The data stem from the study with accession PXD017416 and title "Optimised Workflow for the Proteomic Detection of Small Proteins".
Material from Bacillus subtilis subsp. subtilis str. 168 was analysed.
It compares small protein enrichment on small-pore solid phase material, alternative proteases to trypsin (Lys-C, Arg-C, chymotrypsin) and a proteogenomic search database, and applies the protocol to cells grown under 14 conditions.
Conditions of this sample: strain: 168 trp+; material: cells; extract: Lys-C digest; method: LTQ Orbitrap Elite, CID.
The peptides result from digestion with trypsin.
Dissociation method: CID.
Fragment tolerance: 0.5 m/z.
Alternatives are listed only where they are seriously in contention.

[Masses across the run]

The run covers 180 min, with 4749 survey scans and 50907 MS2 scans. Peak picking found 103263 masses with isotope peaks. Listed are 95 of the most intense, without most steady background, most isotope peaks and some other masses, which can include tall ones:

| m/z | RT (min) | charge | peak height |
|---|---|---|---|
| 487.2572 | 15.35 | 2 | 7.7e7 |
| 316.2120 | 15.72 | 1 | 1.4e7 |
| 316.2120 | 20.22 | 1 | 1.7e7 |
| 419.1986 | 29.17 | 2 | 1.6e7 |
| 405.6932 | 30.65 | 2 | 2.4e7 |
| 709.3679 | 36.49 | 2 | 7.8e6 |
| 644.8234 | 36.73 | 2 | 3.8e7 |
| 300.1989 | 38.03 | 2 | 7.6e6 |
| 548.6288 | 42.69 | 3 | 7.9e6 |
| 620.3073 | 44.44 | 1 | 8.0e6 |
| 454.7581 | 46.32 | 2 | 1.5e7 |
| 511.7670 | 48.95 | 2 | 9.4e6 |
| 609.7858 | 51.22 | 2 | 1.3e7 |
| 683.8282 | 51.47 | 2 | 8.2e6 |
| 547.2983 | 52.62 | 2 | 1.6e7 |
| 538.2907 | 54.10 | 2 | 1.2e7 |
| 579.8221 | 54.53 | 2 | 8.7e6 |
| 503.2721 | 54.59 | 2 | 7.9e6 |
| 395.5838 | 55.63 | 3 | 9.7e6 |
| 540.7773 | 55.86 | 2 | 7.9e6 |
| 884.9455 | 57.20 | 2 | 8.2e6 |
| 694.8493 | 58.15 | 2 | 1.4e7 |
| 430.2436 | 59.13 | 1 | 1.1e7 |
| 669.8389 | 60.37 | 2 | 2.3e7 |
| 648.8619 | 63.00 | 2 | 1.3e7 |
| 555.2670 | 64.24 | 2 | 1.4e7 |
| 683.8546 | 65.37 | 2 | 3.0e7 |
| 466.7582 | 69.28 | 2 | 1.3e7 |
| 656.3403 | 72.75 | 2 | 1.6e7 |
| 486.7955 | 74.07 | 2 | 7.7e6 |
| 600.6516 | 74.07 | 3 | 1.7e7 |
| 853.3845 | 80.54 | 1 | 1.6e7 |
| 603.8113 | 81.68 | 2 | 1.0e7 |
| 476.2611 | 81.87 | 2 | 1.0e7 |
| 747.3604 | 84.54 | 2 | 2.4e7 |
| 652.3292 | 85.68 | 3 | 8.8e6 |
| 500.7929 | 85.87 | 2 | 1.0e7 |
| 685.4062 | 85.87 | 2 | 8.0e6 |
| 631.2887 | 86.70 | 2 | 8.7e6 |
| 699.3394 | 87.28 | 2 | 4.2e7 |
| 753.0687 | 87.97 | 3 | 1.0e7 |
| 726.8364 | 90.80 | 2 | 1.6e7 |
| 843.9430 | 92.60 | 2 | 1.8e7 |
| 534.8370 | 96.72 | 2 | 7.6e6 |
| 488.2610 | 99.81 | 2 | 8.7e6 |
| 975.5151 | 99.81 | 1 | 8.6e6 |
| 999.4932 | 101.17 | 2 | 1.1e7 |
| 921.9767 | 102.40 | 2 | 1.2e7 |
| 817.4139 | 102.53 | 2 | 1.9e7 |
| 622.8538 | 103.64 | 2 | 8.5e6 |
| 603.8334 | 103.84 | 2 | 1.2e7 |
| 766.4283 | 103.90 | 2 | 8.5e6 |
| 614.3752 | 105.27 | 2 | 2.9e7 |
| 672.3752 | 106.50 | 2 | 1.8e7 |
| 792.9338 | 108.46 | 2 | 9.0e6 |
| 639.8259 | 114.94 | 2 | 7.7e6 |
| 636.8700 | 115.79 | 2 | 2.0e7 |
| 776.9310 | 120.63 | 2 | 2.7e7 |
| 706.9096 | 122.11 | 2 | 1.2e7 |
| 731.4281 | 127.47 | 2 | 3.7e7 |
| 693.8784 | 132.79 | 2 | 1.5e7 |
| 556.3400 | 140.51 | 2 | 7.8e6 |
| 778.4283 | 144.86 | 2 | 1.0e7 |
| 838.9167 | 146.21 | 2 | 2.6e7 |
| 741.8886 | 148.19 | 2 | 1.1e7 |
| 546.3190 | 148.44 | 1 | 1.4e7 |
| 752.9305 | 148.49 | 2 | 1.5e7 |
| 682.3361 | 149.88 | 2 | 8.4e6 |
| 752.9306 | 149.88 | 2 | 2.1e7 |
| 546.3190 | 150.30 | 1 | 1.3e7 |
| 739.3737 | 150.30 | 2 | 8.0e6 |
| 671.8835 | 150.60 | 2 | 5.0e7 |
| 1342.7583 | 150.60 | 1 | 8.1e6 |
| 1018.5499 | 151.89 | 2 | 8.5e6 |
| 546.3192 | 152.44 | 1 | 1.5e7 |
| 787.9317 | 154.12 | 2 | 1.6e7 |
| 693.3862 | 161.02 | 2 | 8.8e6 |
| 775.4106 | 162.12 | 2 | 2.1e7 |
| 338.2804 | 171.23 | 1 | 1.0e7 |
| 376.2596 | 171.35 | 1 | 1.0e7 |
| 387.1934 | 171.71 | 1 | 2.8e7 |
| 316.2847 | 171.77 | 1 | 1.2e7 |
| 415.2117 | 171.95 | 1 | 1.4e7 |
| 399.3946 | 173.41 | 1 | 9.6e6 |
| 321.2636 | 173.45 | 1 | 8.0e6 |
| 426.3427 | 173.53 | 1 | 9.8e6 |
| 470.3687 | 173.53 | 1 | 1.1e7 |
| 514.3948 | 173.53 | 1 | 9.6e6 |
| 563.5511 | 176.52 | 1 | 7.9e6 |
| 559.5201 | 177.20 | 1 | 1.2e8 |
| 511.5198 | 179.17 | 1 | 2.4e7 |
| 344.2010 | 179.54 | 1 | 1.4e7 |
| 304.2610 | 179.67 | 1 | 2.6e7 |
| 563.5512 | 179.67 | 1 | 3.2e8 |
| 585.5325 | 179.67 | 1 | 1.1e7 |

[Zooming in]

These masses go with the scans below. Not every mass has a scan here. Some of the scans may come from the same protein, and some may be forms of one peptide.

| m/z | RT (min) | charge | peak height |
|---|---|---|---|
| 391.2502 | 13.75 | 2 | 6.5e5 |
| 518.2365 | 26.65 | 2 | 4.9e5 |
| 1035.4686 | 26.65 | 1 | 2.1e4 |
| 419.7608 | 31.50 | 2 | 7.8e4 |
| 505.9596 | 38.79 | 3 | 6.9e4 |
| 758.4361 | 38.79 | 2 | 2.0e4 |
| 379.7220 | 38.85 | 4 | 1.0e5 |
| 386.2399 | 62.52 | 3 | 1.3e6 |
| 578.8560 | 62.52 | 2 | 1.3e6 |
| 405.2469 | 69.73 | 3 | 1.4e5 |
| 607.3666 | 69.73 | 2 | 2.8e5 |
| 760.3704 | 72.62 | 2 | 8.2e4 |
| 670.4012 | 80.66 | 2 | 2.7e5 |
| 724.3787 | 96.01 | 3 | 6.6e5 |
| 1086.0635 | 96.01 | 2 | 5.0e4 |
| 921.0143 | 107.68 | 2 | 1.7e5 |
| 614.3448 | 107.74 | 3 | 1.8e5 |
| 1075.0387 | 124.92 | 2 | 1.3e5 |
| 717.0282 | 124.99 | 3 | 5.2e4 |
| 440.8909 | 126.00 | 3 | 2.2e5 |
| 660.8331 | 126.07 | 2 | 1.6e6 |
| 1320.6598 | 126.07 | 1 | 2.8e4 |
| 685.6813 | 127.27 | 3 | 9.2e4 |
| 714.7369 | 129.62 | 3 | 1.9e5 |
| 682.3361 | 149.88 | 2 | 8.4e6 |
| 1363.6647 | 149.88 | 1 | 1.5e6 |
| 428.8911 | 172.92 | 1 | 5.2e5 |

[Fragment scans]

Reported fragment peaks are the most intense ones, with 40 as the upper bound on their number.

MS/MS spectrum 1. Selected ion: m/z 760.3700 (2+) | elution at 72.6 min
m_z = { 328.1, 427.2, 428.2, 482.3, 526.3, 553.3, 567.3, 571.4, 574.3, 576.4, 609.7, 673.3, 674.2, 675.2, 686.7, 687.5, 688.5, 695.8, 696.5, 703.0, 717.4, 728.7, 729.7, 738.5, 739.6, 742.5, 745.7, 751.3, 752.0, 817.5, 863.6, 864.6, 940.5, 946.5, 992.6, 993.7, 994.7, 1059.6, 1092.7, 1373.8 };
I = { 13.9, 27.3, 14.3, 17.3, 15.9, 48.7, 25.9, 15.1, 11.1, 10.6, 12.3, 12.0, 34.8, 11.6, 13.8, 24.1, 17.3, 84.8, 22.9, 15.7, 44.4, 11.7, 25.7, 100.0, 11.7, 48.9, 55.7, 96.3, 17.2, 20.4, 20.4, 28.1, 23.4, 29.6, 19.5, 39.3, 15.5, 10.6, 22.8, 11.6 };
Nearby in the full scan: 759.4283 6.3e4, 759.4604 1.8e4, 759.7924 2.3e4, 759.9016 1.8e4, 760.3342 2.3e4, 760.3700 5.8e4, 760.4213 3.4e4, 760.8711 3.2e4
Assignments: [(817.5, "y7"), (946.5, "y8"), (1059.6, "y9"), (574.3, "b5"), (1373.8, "b12"), (687.5, "b12++"), (751.3, "precursor-H2O++")]
ID: AEEMIEEGK[+43.0058]ELAK
Est. probability: 35%
Protein: Transaldolase (tal, P19669), if the peptide is right

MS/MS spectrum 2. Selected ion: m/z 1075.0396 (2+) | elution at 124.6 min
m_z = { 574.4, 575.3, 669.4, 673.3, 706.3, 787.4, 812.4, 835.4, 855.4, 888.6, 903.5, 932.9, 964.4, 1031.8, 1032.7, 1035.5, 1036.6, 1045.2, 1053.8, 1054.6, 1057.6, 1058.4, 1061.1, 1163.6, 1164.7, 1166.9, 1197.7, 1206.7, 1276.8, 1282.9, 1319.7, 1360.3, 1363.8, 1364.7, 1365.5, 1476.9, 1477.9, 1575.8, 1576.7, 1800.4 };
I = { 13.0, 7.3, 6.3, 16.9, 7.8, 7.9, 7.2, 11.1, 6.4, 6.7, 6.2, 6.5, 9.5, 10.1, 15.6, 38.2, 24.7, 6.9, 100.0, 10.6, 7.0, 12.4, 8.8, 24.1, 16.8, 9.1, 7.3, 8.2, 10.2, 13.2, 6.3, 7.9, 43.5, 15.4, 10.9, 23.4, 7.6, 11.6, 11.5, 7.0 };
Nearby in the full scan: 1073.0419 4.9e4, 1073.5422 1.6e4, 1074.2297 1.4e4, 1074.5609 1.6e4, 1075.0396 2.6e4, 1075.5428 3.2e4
Assignments: [(706.3, "y6"), (835.4, "y7"), (964.4, "y8"), (1035.5, "y9"), (1163.6, "y10"), (1276.8, "y11"), (1363.8, "y12"), (1476.9, "y13"), (1575.8, "y14"), (888.6, "y16++"), (574.4, "b6"), (673.3, "b7"), (855.4, "b9-H2O"), (1036.6, "y9 M+1"), (1164.7, "y10 M+1"), (1364.7, "y12 M+1"), (1477.9, "y13 M+1"), (1576.7, "y14 M+1")]
ID: [+43.0058]-GSVSAEVISLKAEEMIEEGK
Est. probability: 85%
Protein: Transaldolase (tal, P19669)

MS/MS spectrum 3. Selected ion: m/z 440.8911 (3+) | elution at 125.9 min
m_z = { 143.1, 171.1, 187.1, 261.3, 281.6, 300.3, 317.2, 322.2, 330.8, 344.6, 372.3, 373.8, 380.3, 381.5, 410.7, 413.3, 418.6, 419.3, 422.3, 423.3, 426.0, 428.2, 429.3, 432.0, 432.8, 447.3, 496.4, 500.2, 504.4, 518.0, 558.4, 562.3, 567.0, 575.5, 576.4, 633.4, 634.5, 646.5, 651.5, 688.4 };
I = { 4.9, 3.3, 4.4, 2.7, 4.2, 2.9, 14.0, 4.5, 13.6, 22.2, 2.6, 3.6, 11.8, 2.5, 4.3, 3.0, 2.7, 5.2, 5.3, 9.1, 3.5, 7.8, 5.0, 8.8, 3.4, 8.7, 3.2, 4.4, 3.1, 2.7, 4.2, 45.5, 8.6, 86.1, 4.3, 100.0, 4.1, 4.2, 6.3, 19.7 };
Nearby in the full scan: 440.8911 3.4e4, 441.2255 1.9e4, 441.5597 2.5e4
Assignments: [(261.3, "y2"), (447.3, "y3"), (562.3, "y4"), (633.4, "y5"), (317.2, "y5++"), (373.8, "y6++"), (171.1, "b2"), (300.3, "b3"), (428.2, "b4"), (688.4, "b6"), (344.6, "b6++"), (380.3, "b7++"), (567.0, "y9-H2O++"), (143.1, "a2"), (575.5, "y9++ or b5"), (634.5, "y5 M+1")]
ID: GIEQFLADWNK
Est. probability: 99%
Protein: Transaldolase (tal, P19669)

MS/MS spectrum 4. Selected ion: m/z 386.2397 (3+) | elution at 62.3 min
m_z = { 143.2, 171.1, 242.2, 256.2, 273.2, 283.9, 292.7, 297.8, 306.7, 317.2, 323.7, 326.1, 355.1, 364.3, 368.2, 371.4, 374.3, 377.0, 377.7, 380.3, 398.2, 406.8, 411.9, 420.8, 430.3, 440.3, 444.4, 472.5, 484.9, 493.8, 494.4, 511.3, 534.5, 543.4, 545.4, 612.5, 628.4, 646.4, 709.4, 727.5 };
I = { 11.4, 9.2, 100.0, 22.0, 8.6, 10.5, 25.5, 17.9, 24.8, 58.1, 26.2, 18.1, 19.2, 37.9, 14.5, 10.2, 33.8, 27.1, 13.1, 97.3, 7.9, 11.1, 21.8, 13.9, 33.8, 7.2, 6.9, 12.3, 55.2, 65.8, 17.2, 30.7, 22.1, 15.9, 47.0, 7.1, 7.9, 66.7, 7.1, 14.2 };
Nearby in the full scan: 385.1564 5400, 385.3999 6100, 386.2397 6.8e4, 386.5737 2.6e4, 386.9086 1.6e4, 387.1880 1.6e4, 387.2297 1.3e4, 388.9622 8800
Assignments: [(317.2, "y3"), (430.3, "y4"), (545.4, "y5"), (273.2, "y5++"), (646.4, "y6"), (323.7, "y6++"), (493.8, "y9++"), (543.4, "y10++"), (171.1, "b2"), (398.2, "b4"), (511.3, "b5"), (256.2, "b5++"), (612.5, "b6"), (306.7, "b6++"), (727.5, "b7"), (364.3, "b7++"), (420.8, "b8++"), (242.2, "y2-H2O"), (628.4, "y6-H2O"), (371.4, "y7-H2O++"), (406.8, "y8-H2O++"), (534.5, "y10-H2O++"), (297.8, "b6-H2O++"), (709.4, "b7-H2O"), (411.9, "b8-H2O++"), (440.3, "b9-H2O++"), (143.2, "a2")]
ID: AVRALTDLGIK
Est. probability: 99%
Protein: Transaldolase (tal, P19669)

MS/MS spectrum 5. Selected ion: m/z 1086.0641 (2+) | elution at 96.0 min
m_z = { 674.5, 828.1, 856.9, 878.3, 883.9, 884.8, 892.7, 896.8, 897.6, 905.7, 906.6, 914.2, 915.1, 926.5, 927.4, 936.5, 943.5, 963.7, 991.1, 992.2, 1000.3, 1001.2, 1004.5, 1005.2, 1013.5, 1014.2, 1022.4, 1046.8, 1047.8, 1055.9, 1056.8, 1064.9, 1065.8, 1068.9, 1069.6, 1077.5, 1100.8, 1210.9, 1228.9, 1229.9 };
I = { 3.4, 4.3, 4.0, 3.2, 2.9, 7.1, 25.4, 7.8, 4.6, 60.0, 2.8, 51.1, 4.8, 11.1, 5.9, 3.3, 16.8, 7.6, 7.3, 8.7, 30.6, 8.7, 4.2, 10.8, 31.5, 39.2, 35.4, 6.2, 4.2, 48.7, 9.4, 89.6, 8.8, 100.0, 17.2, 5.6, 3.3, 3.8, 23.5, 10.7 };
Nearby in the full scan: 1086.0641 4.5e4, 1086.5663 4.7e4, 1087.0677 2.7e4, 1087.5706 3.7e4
Assignments: [(674.5, "y6"), (1228.9, "y10"), (1000.3, "y17++"), (943.5, "b8"), (914.2, "b15++"), (926.5, "b8-NH3"), (927.4, "b8-NH3 M+1"), (1229.9, "y10 M+1")]
ID: [+43.0058]-EANVSFHDRLREITDVVK
Est. probability: 35%
Protein: Transaldolase (tal, P19669), if the peptide is right

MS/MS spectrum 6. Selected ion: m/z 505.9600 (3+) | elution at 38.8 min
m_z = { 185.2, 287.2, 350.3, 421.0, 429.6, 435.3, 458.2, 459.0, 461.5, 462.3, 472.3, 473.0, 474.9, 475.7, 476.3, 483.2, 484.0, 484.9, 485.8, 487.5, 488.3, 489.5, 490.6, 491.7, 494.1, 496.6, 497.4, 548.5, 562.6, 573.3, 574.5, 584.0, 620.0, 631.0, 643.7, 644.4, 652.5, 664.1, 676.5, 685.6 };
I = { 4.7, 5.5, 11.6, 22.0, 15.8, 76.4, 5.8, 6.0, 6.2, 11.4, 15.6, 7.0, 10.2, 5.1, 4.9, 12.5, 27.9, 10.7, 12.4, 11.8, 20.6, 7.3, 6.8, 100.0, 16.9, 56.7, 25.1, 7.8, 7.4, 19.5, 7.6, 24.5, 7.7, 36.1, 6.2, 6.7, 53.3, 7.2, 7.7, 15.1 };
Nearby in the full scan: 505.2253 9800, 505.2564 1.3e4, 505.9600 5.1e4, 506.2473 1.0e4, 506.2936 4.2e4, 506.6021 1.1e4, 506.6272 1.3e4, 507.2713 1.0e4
Assignments: [(476.3, "y4"), (573.3, "y5"), (287.2, "y5++"), (491.7, "y8++"), (548.5, "y9++"), (584.0, "y10++"), (652.5, "y11++"), (435.3, "y11+++"), (350.3, "b3"), (472.3, "b8++"), (685.6, "b12++"), (458.2, "y4-H2O"), (185.2, "a2"), (574.5, "y5 M+1")]
ID: VIHALTK[+43.0058]HPLTDK
Est. probability: 90%
Protein: Transaldolase (tal, P19669)

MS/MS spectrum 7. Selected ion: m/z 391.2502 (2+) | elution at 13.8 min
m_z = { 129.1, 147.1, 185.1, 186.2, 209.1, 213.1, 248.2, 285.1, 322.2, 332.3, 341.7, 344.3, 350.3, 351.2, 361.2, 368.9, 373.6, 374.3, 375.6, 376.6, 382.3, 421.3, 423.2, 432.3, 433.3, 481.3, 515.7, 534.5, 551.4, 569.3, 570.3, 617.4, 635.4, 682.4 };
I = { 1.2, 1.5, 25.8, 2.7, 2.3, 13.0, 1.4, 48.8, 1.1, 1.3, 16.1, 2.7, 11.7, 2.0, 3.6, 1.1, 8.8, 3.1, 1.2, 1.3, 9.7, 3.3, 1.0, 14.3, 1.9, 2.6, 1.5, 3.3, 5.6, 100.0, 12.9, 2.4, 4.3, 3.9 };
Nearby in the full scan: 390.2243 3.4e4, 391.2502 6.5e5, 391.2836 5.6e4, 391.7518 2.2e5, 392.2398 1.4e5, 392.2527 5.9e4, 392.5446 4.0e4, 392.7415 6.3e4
Assignments: [(147.1, "y1"), (361.2, "y3"), (432.3, "y4"), (569.3, "y5"), (285.1, "y5++"), (682.4, "y6"), (341.7, "y6++"), (213.1, "b2"), (350.3, "b3"), (421.3, "b4"), (534.5, "b5"), (635.4, "b6"), (344.3, "y3-NH3"), (551.4, "y5-H2O"), (617.4, "b6-H2O"), (185.1, "a2"), (322.2, "a3"), (382.3, "precursor-H2O++"), (351.2, "b3 M+1"), (433.3, "y4 M+1"), (570.3, "y5 M+1")]
ID: VIHALTK
Est. probability: 99%
Protein: Transaldolase (tal, P19669)

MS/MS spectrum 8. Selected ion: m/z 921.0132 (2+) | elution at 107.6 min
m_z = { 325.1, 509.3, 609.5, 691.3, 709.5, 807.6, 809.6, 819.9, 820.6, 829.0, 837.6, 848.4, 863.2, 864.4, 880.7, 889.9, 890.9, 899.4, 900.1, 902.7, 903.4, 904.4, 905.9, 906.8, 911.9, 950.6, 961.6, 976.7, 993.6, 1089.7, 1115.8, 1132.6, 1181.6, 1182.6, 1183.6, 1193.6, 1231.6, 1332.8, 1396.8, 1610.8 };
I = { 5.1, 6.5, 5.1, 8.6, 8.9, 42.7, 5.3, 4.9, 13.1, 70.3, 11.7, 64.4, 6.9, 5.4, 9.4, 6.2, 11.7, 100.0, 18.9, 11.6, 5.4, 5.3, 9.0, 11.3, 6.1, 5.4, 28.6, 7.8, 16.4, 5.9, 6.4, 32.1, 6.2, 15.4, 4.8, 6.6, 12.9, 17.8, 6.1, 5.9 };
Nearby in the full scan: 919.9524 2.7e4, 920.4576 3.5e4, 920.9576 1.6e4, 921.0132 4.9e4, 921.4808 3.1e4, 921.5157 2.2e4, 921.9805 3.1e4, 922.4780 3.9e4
Assignments: [(848.4, "y8"), (961.6, "y9"), (1132.6, "y10"), (1231.6, "y11"), (1332.8, "y12"), (829.0, "y15++"), (509.3, "b5"), (709.5, "b7"), (880.7, "b8"), (993.6, "b9"), (819.9, "y15-H2O++"), (691.3, "b7-H2O"), (976.7, "b9-NH3"), (911.9, "precursor-H2O++")]
ID: IAPNITVK[+43.0058]IPMTSDGLK
Est. probability: 40%
Protein: Transaldolase (tal, P19669), if the peptide is right

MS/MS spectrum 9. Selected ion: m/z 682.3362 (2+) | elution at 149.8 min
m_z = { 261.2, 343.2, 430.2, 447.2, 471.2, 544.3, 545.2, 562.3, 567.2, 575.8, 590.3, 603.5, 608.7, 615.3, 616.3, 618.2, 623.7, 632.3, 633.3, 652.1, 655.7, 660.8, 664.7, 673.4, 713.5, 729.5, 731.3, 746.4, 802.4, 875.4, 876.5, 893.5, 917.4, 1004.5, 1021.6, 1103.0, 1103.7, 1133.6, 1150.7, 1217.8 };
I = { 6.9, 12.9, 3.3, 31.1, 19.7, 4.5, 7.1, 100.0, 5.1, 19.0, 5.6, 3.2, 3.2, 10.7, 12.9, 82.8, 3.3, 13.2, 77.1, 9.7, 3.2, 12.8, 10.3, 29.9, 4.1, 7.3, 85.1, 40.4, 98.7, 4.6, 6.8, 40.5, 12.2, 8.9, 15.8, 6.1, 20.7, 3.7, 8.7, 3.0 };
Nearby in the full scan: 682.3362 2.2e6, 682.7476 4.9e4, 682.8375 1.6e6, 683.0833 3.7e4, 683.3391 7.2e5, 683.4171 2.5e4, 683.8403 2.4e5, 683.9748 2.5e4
Relative to scan 3, this peptide measures about 43.01 Da heavier. The peaks in common include that scan's y2, y3, y4 and y5. Moved by the same mass: that scan's b3 to 343.2, b4 to 471.2, b6 to 731.3.
Assignments: [(261.2, "y2"), (447.2, "y3"), (562.3, "y4"), (633.3, "y5"), (746.4, "y6"), (893.5, "y7"), (1021.6, "y8"), (1150.7, "y9"), (575.8, "y9++"), (632.3, "y10++"), (343.2, "b3"), (471.2, "b4"), (618.2, "b5"), (731.3, "b6"), (802.4, "b7"), (917.4, "b8"), (1103.7, "b9"), (430.2, "y3-NH3"), (544.3, "y4-H2O"), (545.2, "y4-NH3"), (615.3, "y5-H2O"), (616.3, "y5-NH3"), (729.5, "y6-NH3"), (875.4, "y7-H2O"), (876.5, "y7-NH3"), (1004.5, "y8-NH3"), (1133.6, "y9-NH3"), (713.5, "b6-H2O"), (590.3, "a5"), (673.4, "precursor-H2O++")]
ID: [+43.0058]-GIEQFLADWNK
Est. probability: 90%
Protein: Transaldolase (tal, P19669)

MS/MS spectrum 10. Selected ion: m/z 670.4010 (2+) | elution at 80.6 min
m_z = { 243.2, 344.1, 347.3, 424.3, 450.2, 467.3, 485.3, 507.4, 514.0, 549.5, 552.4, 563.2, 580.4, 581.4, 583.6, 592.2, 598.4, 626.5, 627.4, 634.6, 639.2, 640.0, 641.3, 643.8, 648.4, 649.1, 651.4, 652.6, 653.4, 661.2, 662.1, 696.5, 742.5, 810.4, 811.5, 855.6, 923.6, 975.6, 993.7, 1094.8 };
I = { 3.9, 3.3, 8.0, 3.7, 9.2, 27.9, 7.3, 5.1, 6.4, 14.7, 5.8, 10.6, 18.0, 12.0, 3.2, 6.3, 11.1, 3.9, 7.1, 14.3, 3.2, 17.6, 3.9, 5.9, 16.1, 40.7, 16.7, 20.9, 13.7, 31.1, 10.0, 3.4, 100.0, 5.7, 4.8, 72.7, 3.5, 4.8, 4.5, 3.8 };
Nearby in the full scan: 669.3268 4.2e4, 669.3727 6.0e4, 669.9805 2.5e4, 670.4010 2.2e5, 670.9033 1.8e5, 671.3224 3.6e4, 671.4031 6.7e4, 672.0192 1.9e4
Assignments: [(347.3, "y3"), (742.5, "y7"), (855.6, "y8"), (514.0, "y9++"), (549.5, "y10++"), (243.2, "b2"), (485.3, "b4"), (598.4, "b5"), (993.7, "b9"), (1094.8, "b10"), (467.3, "b4-H2O"), (580.4, "b5-H2O"), (651.4, "b6-H2O"), (975.6, "b9-H2O"), (661.2, "precursor-H2O++")]
ID: ELAK[+43.0058]IAPNITVK
Est. probability: 90%
Protein: Transaldolase (tal, P19669)

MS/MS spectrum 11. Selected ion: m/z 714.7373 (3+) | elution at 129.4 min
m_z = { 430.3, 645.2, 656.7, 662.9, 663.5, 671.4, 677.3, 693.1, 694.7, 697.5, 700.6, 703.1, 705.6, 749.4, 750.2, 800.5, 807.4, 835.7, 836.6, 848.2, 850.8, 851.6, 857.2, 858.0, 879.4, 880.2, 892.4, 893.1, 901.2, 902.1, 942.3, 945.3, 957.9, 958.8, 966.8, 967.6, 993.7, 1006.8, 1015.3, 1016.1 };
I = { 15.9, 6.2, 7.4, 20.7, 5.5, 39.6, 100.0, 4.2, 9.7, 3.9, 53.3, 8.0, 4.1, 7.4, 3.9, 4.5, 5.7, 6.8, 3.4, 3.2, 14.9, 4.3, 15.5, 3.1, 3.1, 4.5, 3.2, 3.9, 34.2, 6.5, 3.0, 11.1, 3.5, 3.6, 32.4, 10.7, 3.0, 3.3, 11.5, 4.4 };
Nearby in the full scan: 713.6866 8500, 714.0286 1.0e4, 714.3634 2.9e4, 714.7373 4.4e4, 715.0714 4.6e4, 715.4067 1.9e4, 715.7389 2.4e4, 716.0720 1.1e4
Assignments: [(430.3, "y4"), (850.8, "y16++"), (901.2, "y17++"), (966.8, "y18++"), (1015.3, "y19++"), (677.3, "y19+++"), (645.2, "b6"), (857.2, "b16++"), (942.3, "b18++")]
ID: IPMTSDGLK[+43.0058]AVRALTDLGIK
Est. probability: 60%
Protein: Transaldolase (tal, P19669), if the peptide is right

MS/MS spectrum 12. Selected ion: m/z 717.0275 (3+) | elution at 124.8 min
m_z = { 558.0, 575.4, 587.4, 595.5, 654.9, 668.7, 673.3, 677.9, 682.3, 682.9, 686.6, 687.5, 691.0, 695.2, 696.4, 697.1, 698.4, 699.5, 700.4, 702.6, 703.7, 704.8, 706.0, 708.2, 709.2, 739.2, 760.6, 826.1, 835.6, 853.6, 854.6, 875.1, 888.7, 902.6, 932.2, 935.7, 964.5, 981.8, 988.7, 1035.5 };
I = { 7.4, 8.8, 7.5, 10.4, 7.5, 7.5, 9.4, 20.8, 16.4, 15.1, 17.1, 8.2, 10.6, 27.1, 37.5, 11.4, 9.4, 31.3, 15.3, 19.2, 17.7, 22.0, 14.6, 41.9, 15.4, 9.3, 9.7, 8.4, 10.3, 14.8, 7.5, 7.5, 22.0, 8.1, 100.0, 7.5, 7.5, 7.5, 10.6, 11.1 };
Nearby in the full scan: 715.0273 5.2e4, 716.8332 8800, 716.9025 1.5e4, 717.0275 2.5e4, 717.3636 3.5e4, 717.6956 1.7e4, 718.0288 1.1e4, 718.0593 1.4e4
The same neutral mass as scan 2, at another charge and at about the same time. The peaks in common include scan 2's b7, y8, y9 and y16++.
Assignments: [(575.4, "y5"), (964.5, "y8"), (1035.5, "y9"), (682.3, "y12++"), (739.2, "y13++"), (888.7, "y16++"), (932.2, "y17++"), (981.8, "y18++"), (654.9, "y18+++"), (673.3, "b7"), (558.0, "b11++"), (835.6, "b16-H2O++ or y7")]
ID: [+43.0058]-GSVSAEVISLKAEEMIEEGK
Est. probability: 75%
Protein: Transaldolase (tal, P19669), if the peptide is right

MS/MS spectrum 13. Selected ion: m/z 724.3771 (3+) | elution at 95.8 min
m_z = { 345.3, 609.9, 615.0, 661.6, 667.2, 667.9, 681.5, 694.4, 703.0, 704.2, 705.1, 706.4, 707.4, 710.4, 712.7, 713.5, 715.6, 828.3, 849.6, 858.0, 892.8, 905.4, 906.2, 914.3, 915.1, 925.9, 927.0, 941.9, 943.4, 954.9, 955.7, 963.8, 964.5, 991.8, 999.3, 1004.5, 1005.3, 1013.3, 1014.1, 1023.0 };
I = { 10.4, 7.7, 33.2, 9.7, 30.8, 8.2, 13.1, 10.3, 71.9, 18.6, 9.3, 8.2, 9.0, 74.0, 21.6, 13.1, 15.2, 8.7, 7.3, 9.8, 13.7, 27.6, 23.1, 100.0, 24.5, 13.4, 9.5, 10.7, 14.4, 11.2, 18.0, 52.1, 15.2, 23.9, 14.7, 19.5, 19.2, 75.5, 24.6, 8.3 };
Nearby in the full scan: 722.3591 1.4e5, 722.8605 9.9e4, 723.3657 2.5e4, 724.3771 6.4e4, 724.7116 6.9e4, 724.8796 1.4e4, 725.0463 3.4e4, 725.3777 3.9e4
Assignments: [(345.3, "y3"), (615.0, "y10++"), (858.0, "y14++"), (667.2, "y17+++"), (828.3, "b7"), (943.4, "b8"), (914.3, "b15++"), (609.9, "b15+++"), (963.8, "b16++"), (1013.3, "b17++")]
ID: [+43.0058]-EANVSFHDRLREITDVVK
Est. probability: 35%
Protein: Transaldolase (tal, P19669), if the peptide is right

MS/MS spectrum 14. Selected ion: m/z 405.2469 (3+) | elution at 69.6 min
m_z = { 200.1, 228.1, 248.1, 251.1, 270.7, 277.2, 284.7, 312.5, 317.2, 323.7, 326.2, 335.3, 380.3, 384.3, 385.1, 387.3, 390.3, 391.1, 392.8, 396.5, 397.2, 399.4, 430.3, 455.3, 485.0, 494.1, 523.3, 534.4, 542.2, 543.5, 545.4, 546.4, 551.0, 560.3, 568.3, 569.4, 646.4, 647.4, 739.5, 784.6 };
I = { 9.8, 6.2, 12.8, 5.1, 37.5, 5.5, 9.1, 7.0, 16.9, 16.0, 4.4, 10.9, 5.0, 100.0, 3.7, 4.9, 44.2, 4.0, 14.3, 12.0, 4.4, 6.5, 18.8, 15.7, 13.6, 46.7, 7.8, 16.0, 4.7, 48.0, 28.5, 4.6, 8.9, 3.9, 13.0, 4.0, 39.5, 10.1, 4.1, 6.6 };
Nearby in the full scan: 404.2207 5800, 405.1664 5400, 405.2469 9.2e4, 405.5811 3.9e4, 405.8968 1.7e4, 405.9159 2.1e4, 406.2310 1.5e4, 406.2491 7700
Relative to scan 4, this peptide measures about 57.02 Da heavier. Shared peaks include that scan's y3, y4, y5, y6, y6++, y9++ and y10++. Shifted by that mass, divided by the ion's charge: scan 4's b2 to 228.1, b4 to 455.3, b5 to 568.3, b5++ to 284.7, b6++ to 335.3.
Assignments: [(317.2, "y3"), (430.3, "y4"), (545.4, "y5"), (646.4, "y6"), (323.7, "y6++"), (380.3, "y7++"), (494.1, "y9++"), (543.5, "y10++"), (228.1, "b2"), (384.3, "b3"), (455.3, "b4"), (568.3, "b5"), (284.7, "b5++"), (335.3, "b6++"), (784.6, "b7"), (392.8, "b7++"), (485.0, "y9-H2O++"), (200.1, "a2"), (534.4, "b10++ or y10-H2O++"), (385.1, "b3 M+1"), (546.4, "y5 M+1"), (569.4, "b5 M+1"), (647.4, "y6 M+1")]
ID: [+57.0215]-AVRALTDLGIK
Est. probability: 85%
Protein: Transaldolase (tal, P19669)

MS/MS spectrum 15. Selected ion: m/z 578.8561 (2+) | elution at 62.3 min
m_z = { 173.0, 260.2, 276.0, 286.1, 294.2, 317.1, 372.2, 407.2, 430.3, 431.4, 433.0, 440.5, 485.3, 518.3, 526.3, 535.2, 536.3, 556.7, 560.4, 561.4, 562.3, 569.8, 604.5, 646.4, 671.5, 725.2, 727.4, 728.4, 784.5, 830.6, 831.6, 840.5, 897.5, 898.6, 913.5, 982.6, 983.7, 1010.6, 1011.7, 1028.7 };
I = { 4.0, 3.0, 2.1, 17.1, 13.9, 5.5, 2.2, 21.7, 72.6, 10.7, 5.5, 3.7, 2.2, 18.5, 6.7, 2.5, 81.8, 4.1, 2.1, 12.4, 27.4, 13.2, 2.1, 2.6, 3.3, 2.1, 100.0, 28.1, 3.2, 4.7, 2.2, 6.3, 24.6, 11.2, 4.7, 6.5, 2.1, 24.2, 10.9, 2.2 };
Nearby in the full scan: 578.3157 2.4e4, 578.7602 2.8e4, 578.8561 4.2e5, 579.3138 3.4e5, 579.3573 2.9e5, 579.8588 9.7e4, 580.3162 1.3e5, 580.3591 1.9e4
The same neutral mass as scan 4, in a different charge state and at about the same time. Shared peaks include scan 4's b7, y3, y4 and y6.
Assignments: [(260.2, "y2"), (317.1, "y3"), (430.3, "y4"), (646.4, "y6"), (830.6, "y8"), (727.4, "b7"), (840.5, "b8"), (897.5, "b9"), (1010.6, "b10"), (982.6, "a10"), (407.2, "y8-H2O++ or y8-NH3++"), (569.8, "precursor-H2O++"), (431.4, "y4 M+1"), (728.4, "b7 M+1"), (831.6, "y8 M+1"), (898.6, "b9 M+1"), (1011.7, "b10 M+1")]
ID: AVRALTDLGIK
Est. probability: 99%
Protein: Transaldolase (tal, P19669)

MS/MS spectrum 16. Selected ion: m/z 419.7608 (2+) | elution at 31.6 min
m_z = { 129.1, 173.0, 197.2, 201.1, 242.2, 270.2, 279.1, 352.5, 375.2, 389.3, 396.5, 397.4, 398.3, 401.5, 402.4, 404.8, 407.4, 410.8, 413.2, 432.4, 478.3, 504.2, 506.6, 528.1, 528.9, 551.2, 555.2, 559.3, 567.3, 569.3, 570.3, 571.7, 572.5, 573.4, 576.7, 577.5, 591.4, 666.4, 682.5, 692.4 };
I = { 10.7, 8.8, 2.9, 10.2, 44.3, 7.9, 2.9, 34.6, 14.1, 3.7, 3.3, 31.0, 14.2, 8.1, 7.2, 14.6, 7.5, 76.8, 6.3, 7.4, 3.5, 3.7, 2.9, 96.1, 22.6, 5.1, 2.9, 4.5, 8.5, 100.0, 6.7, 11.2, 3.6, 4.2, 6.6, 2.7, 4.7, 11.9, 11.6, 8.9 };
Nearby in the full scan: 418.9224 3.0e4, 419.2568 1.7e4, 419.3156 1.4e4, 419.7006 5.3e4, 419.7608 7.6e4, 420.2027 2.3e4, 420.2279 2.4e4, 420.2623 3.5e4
Relative to scan 7, this peptide measures about 57.02 Da heavier. The peaks in common include that scan's y4, y5 and y6. Shifted by that mass: scan 7's b2 to 270.2, b3 to 407.4, b4 to 478.3, b5 to 591.4, b6 to 692.4.
Assignments: [(432.4, "y4"), (569.3, "y5"), (682.5, "y6"), (270.2, "b2"), (407.4, "b3"), (478.3, "b4"), (591.4, "b5"), (692.4, "b6"), (389.3, "b3-H2O"), (573.4, "b5-H2O"), (242.2, "a2"), (129.1, "a1 or y1-H2O"), (410.8, "precursor-H2O++"), (570.3, "y5 M+1")]
ID: [+57.0215]-VIHALTK
Est. probability: 70%
Protein: Transaldolase (tal, P19669), if the peptide is right

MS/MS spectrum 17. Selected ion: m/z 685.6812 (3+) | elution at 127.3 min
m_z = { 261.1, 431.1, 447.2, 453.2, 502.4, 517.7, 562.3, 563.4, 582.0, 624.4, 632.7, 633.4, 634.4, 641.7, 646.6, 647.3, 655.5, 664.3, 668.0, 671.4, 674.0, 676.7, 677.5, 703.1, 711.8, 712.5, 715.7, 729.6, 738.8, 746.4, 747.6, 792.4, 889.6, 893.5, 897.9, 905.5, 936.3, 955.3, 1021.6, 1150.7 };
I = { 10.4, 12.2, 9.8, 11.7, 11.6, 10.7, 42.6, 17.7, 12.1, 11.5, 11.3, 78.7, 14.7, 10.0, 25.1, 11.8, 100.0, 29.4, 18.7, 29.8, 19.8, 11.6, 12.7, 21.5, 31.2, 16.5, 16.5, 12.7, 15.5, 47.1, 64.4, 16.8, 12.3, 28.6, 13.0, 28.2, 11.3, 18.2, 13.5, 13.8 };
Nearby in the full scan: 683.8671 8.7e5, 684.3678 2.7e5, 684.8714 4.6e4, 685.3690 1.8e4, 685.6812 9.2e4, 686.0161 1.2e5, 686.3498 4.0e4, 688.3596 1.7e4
Against scan 9, this peptide measures about 691.36 Da heavier. Recurring here: scan 9's y3, y4, y5, y6, y7, y8, y9 and y10++.
Assignments: [(261.1, "y2"), (447.2, "y3"), (562.3, "y4"), (633.4, "y5"), (746.4, "y6"), (893.5, "y7"), (1021.6, "y8"), (1150.7, "y9"), (632.7, "y10++"), (792.4, "b7"), (905.5, "b8"), (453.2, "b8++"), (517.7, "b9++"), (582.0, "b10++"), (655.5, "b11++"), (711.8, "b12++"), (747.6, "b13++"), (897.9, "b15++"), (955.3, "b16++"), (502.4, "y8-H2O++"), (646.6, "b11-H2O++"), (703.1, "b12-H2O++"), (563.4, "y4 M+1"), (634.4, "y5 M+1")]
ID: HPLTDK[+43.0058]GIEQFLADWNK
Est. probability: 70%
Could also be: [+43.0058]-HPLTDKGIEQFLADWNK - 20%
Protein: Transaldolase (tal, P19669)

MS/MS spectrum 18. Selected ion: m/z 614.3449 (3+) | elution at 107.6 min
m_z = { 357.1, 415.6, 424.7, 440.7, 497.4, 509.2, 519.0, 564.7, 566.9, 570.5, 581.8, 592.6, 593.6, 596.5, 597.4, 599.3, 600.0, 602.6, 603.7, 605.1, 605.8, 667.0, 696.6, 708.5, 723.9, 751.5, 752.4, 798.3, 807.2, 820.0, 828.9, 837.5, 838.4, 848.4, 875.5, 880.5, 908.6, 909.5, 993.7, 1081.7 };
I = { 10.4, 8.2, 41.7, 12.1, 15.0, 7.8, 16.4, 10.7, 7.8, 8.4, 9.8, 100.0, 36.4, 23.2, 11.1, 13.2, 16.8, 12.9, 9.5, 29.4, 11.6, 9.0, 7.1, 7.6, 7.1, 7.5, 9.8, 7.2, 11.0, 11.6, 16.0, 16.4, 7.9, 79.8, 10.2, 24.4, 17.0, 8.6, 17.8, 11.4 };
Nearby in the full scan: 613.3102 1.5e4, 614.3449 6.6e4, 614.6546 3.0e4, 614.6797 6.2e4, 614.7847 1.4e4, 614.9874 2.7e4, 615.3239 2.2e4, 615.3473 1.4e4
Assignments: [(751.5, "y7"), (848.4, "y8"), (424.7, "y8++"), (566.9, "y10++"), (667.0, "y12++"), (828.9, "y15++"), (509.2, "b5"), (880.5, "b8"), (440.7, "b8++"), (993.7, "b9"), (497.4, "b9++"), (820.0, "y15-H2O++"), (696.6, "b13-H2O++")]
ID: IAPNITVK[+43.0058]IPMTSDGLK
Est. probability: 40%
Protein: Transaldolase (tal, P19669), if the peptide is right

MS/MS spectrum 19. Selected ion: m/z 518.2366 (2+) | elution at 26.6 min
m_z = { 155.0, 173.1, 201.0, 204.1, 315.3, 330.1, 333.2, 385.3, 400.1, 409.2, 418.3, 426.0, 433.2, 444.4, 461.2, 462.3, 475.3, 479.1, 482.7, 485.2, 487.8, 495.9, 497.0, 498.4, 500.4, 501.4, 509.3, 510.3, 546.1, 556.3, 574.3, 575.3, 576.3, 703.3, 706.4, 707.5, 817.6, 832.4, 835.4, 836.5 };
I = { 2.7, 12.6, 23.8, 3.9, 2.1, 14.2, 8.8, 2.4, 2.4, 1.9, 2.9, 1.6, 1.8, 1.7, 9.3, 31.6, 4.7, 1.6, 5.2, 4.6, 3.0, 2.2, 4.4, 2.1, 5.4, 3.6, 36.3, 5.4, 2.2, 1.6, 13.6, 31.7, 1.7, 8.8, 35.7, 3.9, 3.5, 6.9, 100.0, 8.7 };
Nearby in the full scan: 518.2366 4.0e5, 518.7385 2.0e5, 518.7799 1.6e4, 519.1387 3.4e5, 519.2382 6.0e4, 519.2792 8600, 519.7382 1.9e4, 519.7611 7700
Relative to scan 2, this peptide measures about 1113.61 Da lighter. Shared peaks include scan 2's y6 and y7. Moved by the same mass: scan 2's y14 to 462.3 (y4 here).
Assignments: [(204.1, "y2"), (333.2, "y3"), (462.3, "y4"), (575.3, "y5"), (706.4, "y6"), (835.4, "y7"), (418.3, "y7++"), (482.7, "y8++"), (201.0, "b2"), (330.1, "b3"), (461.2, "b4"), (574.3, "b5"), (703.3, "b6"), (832.4, "b7"), (315.3, "y3-H2O"), (556.3, "b5-H2O"), (173.1, "a2"), (509.3, "precursor-H2O++"), (576.3, "y5 M+1"), (707.5, "y6 M+1"), (836.5, "y7 M+1")]
ID: AEEMIEEGK
Est. probability: 99%
Protein: Transaldolase (tal, P19669)

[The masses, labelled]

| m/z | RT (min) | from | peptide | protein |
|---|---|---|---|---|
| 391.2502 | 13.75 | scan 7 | VIHALTK | tal |
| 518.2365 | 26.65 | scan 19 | AEEMIEEGK | tal |
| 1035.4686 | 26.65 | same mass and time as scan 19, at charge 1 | AEEMIEEGK | tal |
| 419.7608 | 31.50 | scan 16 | [+57.0215]-VIHALTK (uncertain) | tal, if the peptide is right |
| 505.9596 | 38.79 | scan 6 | VIHALTK[+43.0058]HPLTDK | tal |
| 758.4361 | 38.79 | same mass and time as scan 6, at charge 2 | VIHALTK[+43.0058]HPLTDK | tal |
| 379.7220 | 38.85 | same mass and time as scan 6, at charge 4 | VIHALTK[+43.0058]HPLTDK | tal |
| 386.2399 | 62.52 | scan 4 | AVRALTDLGIK | tal |
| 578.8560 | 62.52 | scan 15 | AVRALTDLGIK | tal |
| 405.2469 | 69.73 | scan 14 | [+57.0215]-AVRALTDLGIK | tal |
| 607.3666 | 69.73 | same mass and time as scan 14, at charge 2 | [+57.0215]-AVRALTDLGIK | tal |
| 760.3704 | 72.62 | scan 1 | AEEMIEEGK[+43.0058]ELAK (only a guess) | tal, if the peptide is right |
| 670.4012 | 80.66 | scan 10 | ELAK[+43.0058]IAPNITVK | tal |
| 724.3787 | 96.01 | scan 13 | [+43.0058]-EANVSFHDRLREITDVVK (only a guess) | tal, if the peptide is right |
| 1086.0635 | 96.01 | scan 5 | [+43.0058]-EANVSFHDRLREITDVVK (only a guess) | tal, if the peptide is right |
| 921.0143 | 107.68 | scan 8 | IAPNITVK[+43.0058]IPMTSDGLK (only a guess) | tal, if the peptide is right |
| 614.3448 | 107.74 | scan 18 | IAPNITVK[+43.0058]IPMTSDGLK (only a guess) | tal, if the peptide is right |
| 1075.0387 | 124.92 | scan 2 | [+43.0058]-GSVSAEVISLKAEEMIEEGK | tal |
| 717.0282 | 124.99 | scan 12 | [+43.0058]-GSVSAEVISLKAEEMIEEGK (uncertain) | tal, if the peptide is right |
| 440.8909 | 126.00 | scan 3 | GIEQFLADWNK | tal |
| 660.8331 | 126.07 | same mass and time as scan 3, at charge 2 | GIEQFLADWNK | tal |
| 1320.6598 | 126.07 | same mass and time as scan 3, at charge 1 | GIEQFLADWNK | tal |
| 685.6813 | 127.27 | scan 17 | HPLTDK[+43.0058]GIEQFLADWNK (site uncertain) | tal |
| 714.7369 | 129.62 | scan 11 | IPMTSDGLK[+43.0058]AVRALTDLGIK (uncertain) | tal, if the peptide is right |
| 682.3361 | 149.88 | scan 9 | [+43.0058]-GIEQFLADWNK | tal |
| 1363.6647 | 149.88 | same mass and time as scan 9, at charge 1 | [+43.0058]-GIEQFLADWNK | tal |
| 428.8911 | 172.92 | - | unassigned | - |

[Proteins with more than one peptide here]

- Scans 2, 3, 4, 6, 7, 9, 10, 14, 15, 17 and 19: 8 peptides of Transaldolase (tal, P19669). These scans cover residues 53-84, 94-104 and 189-212 of its 212 residues. Scans 1, 5, 8, 11, 12, 13, 16 and 18 may belong here too.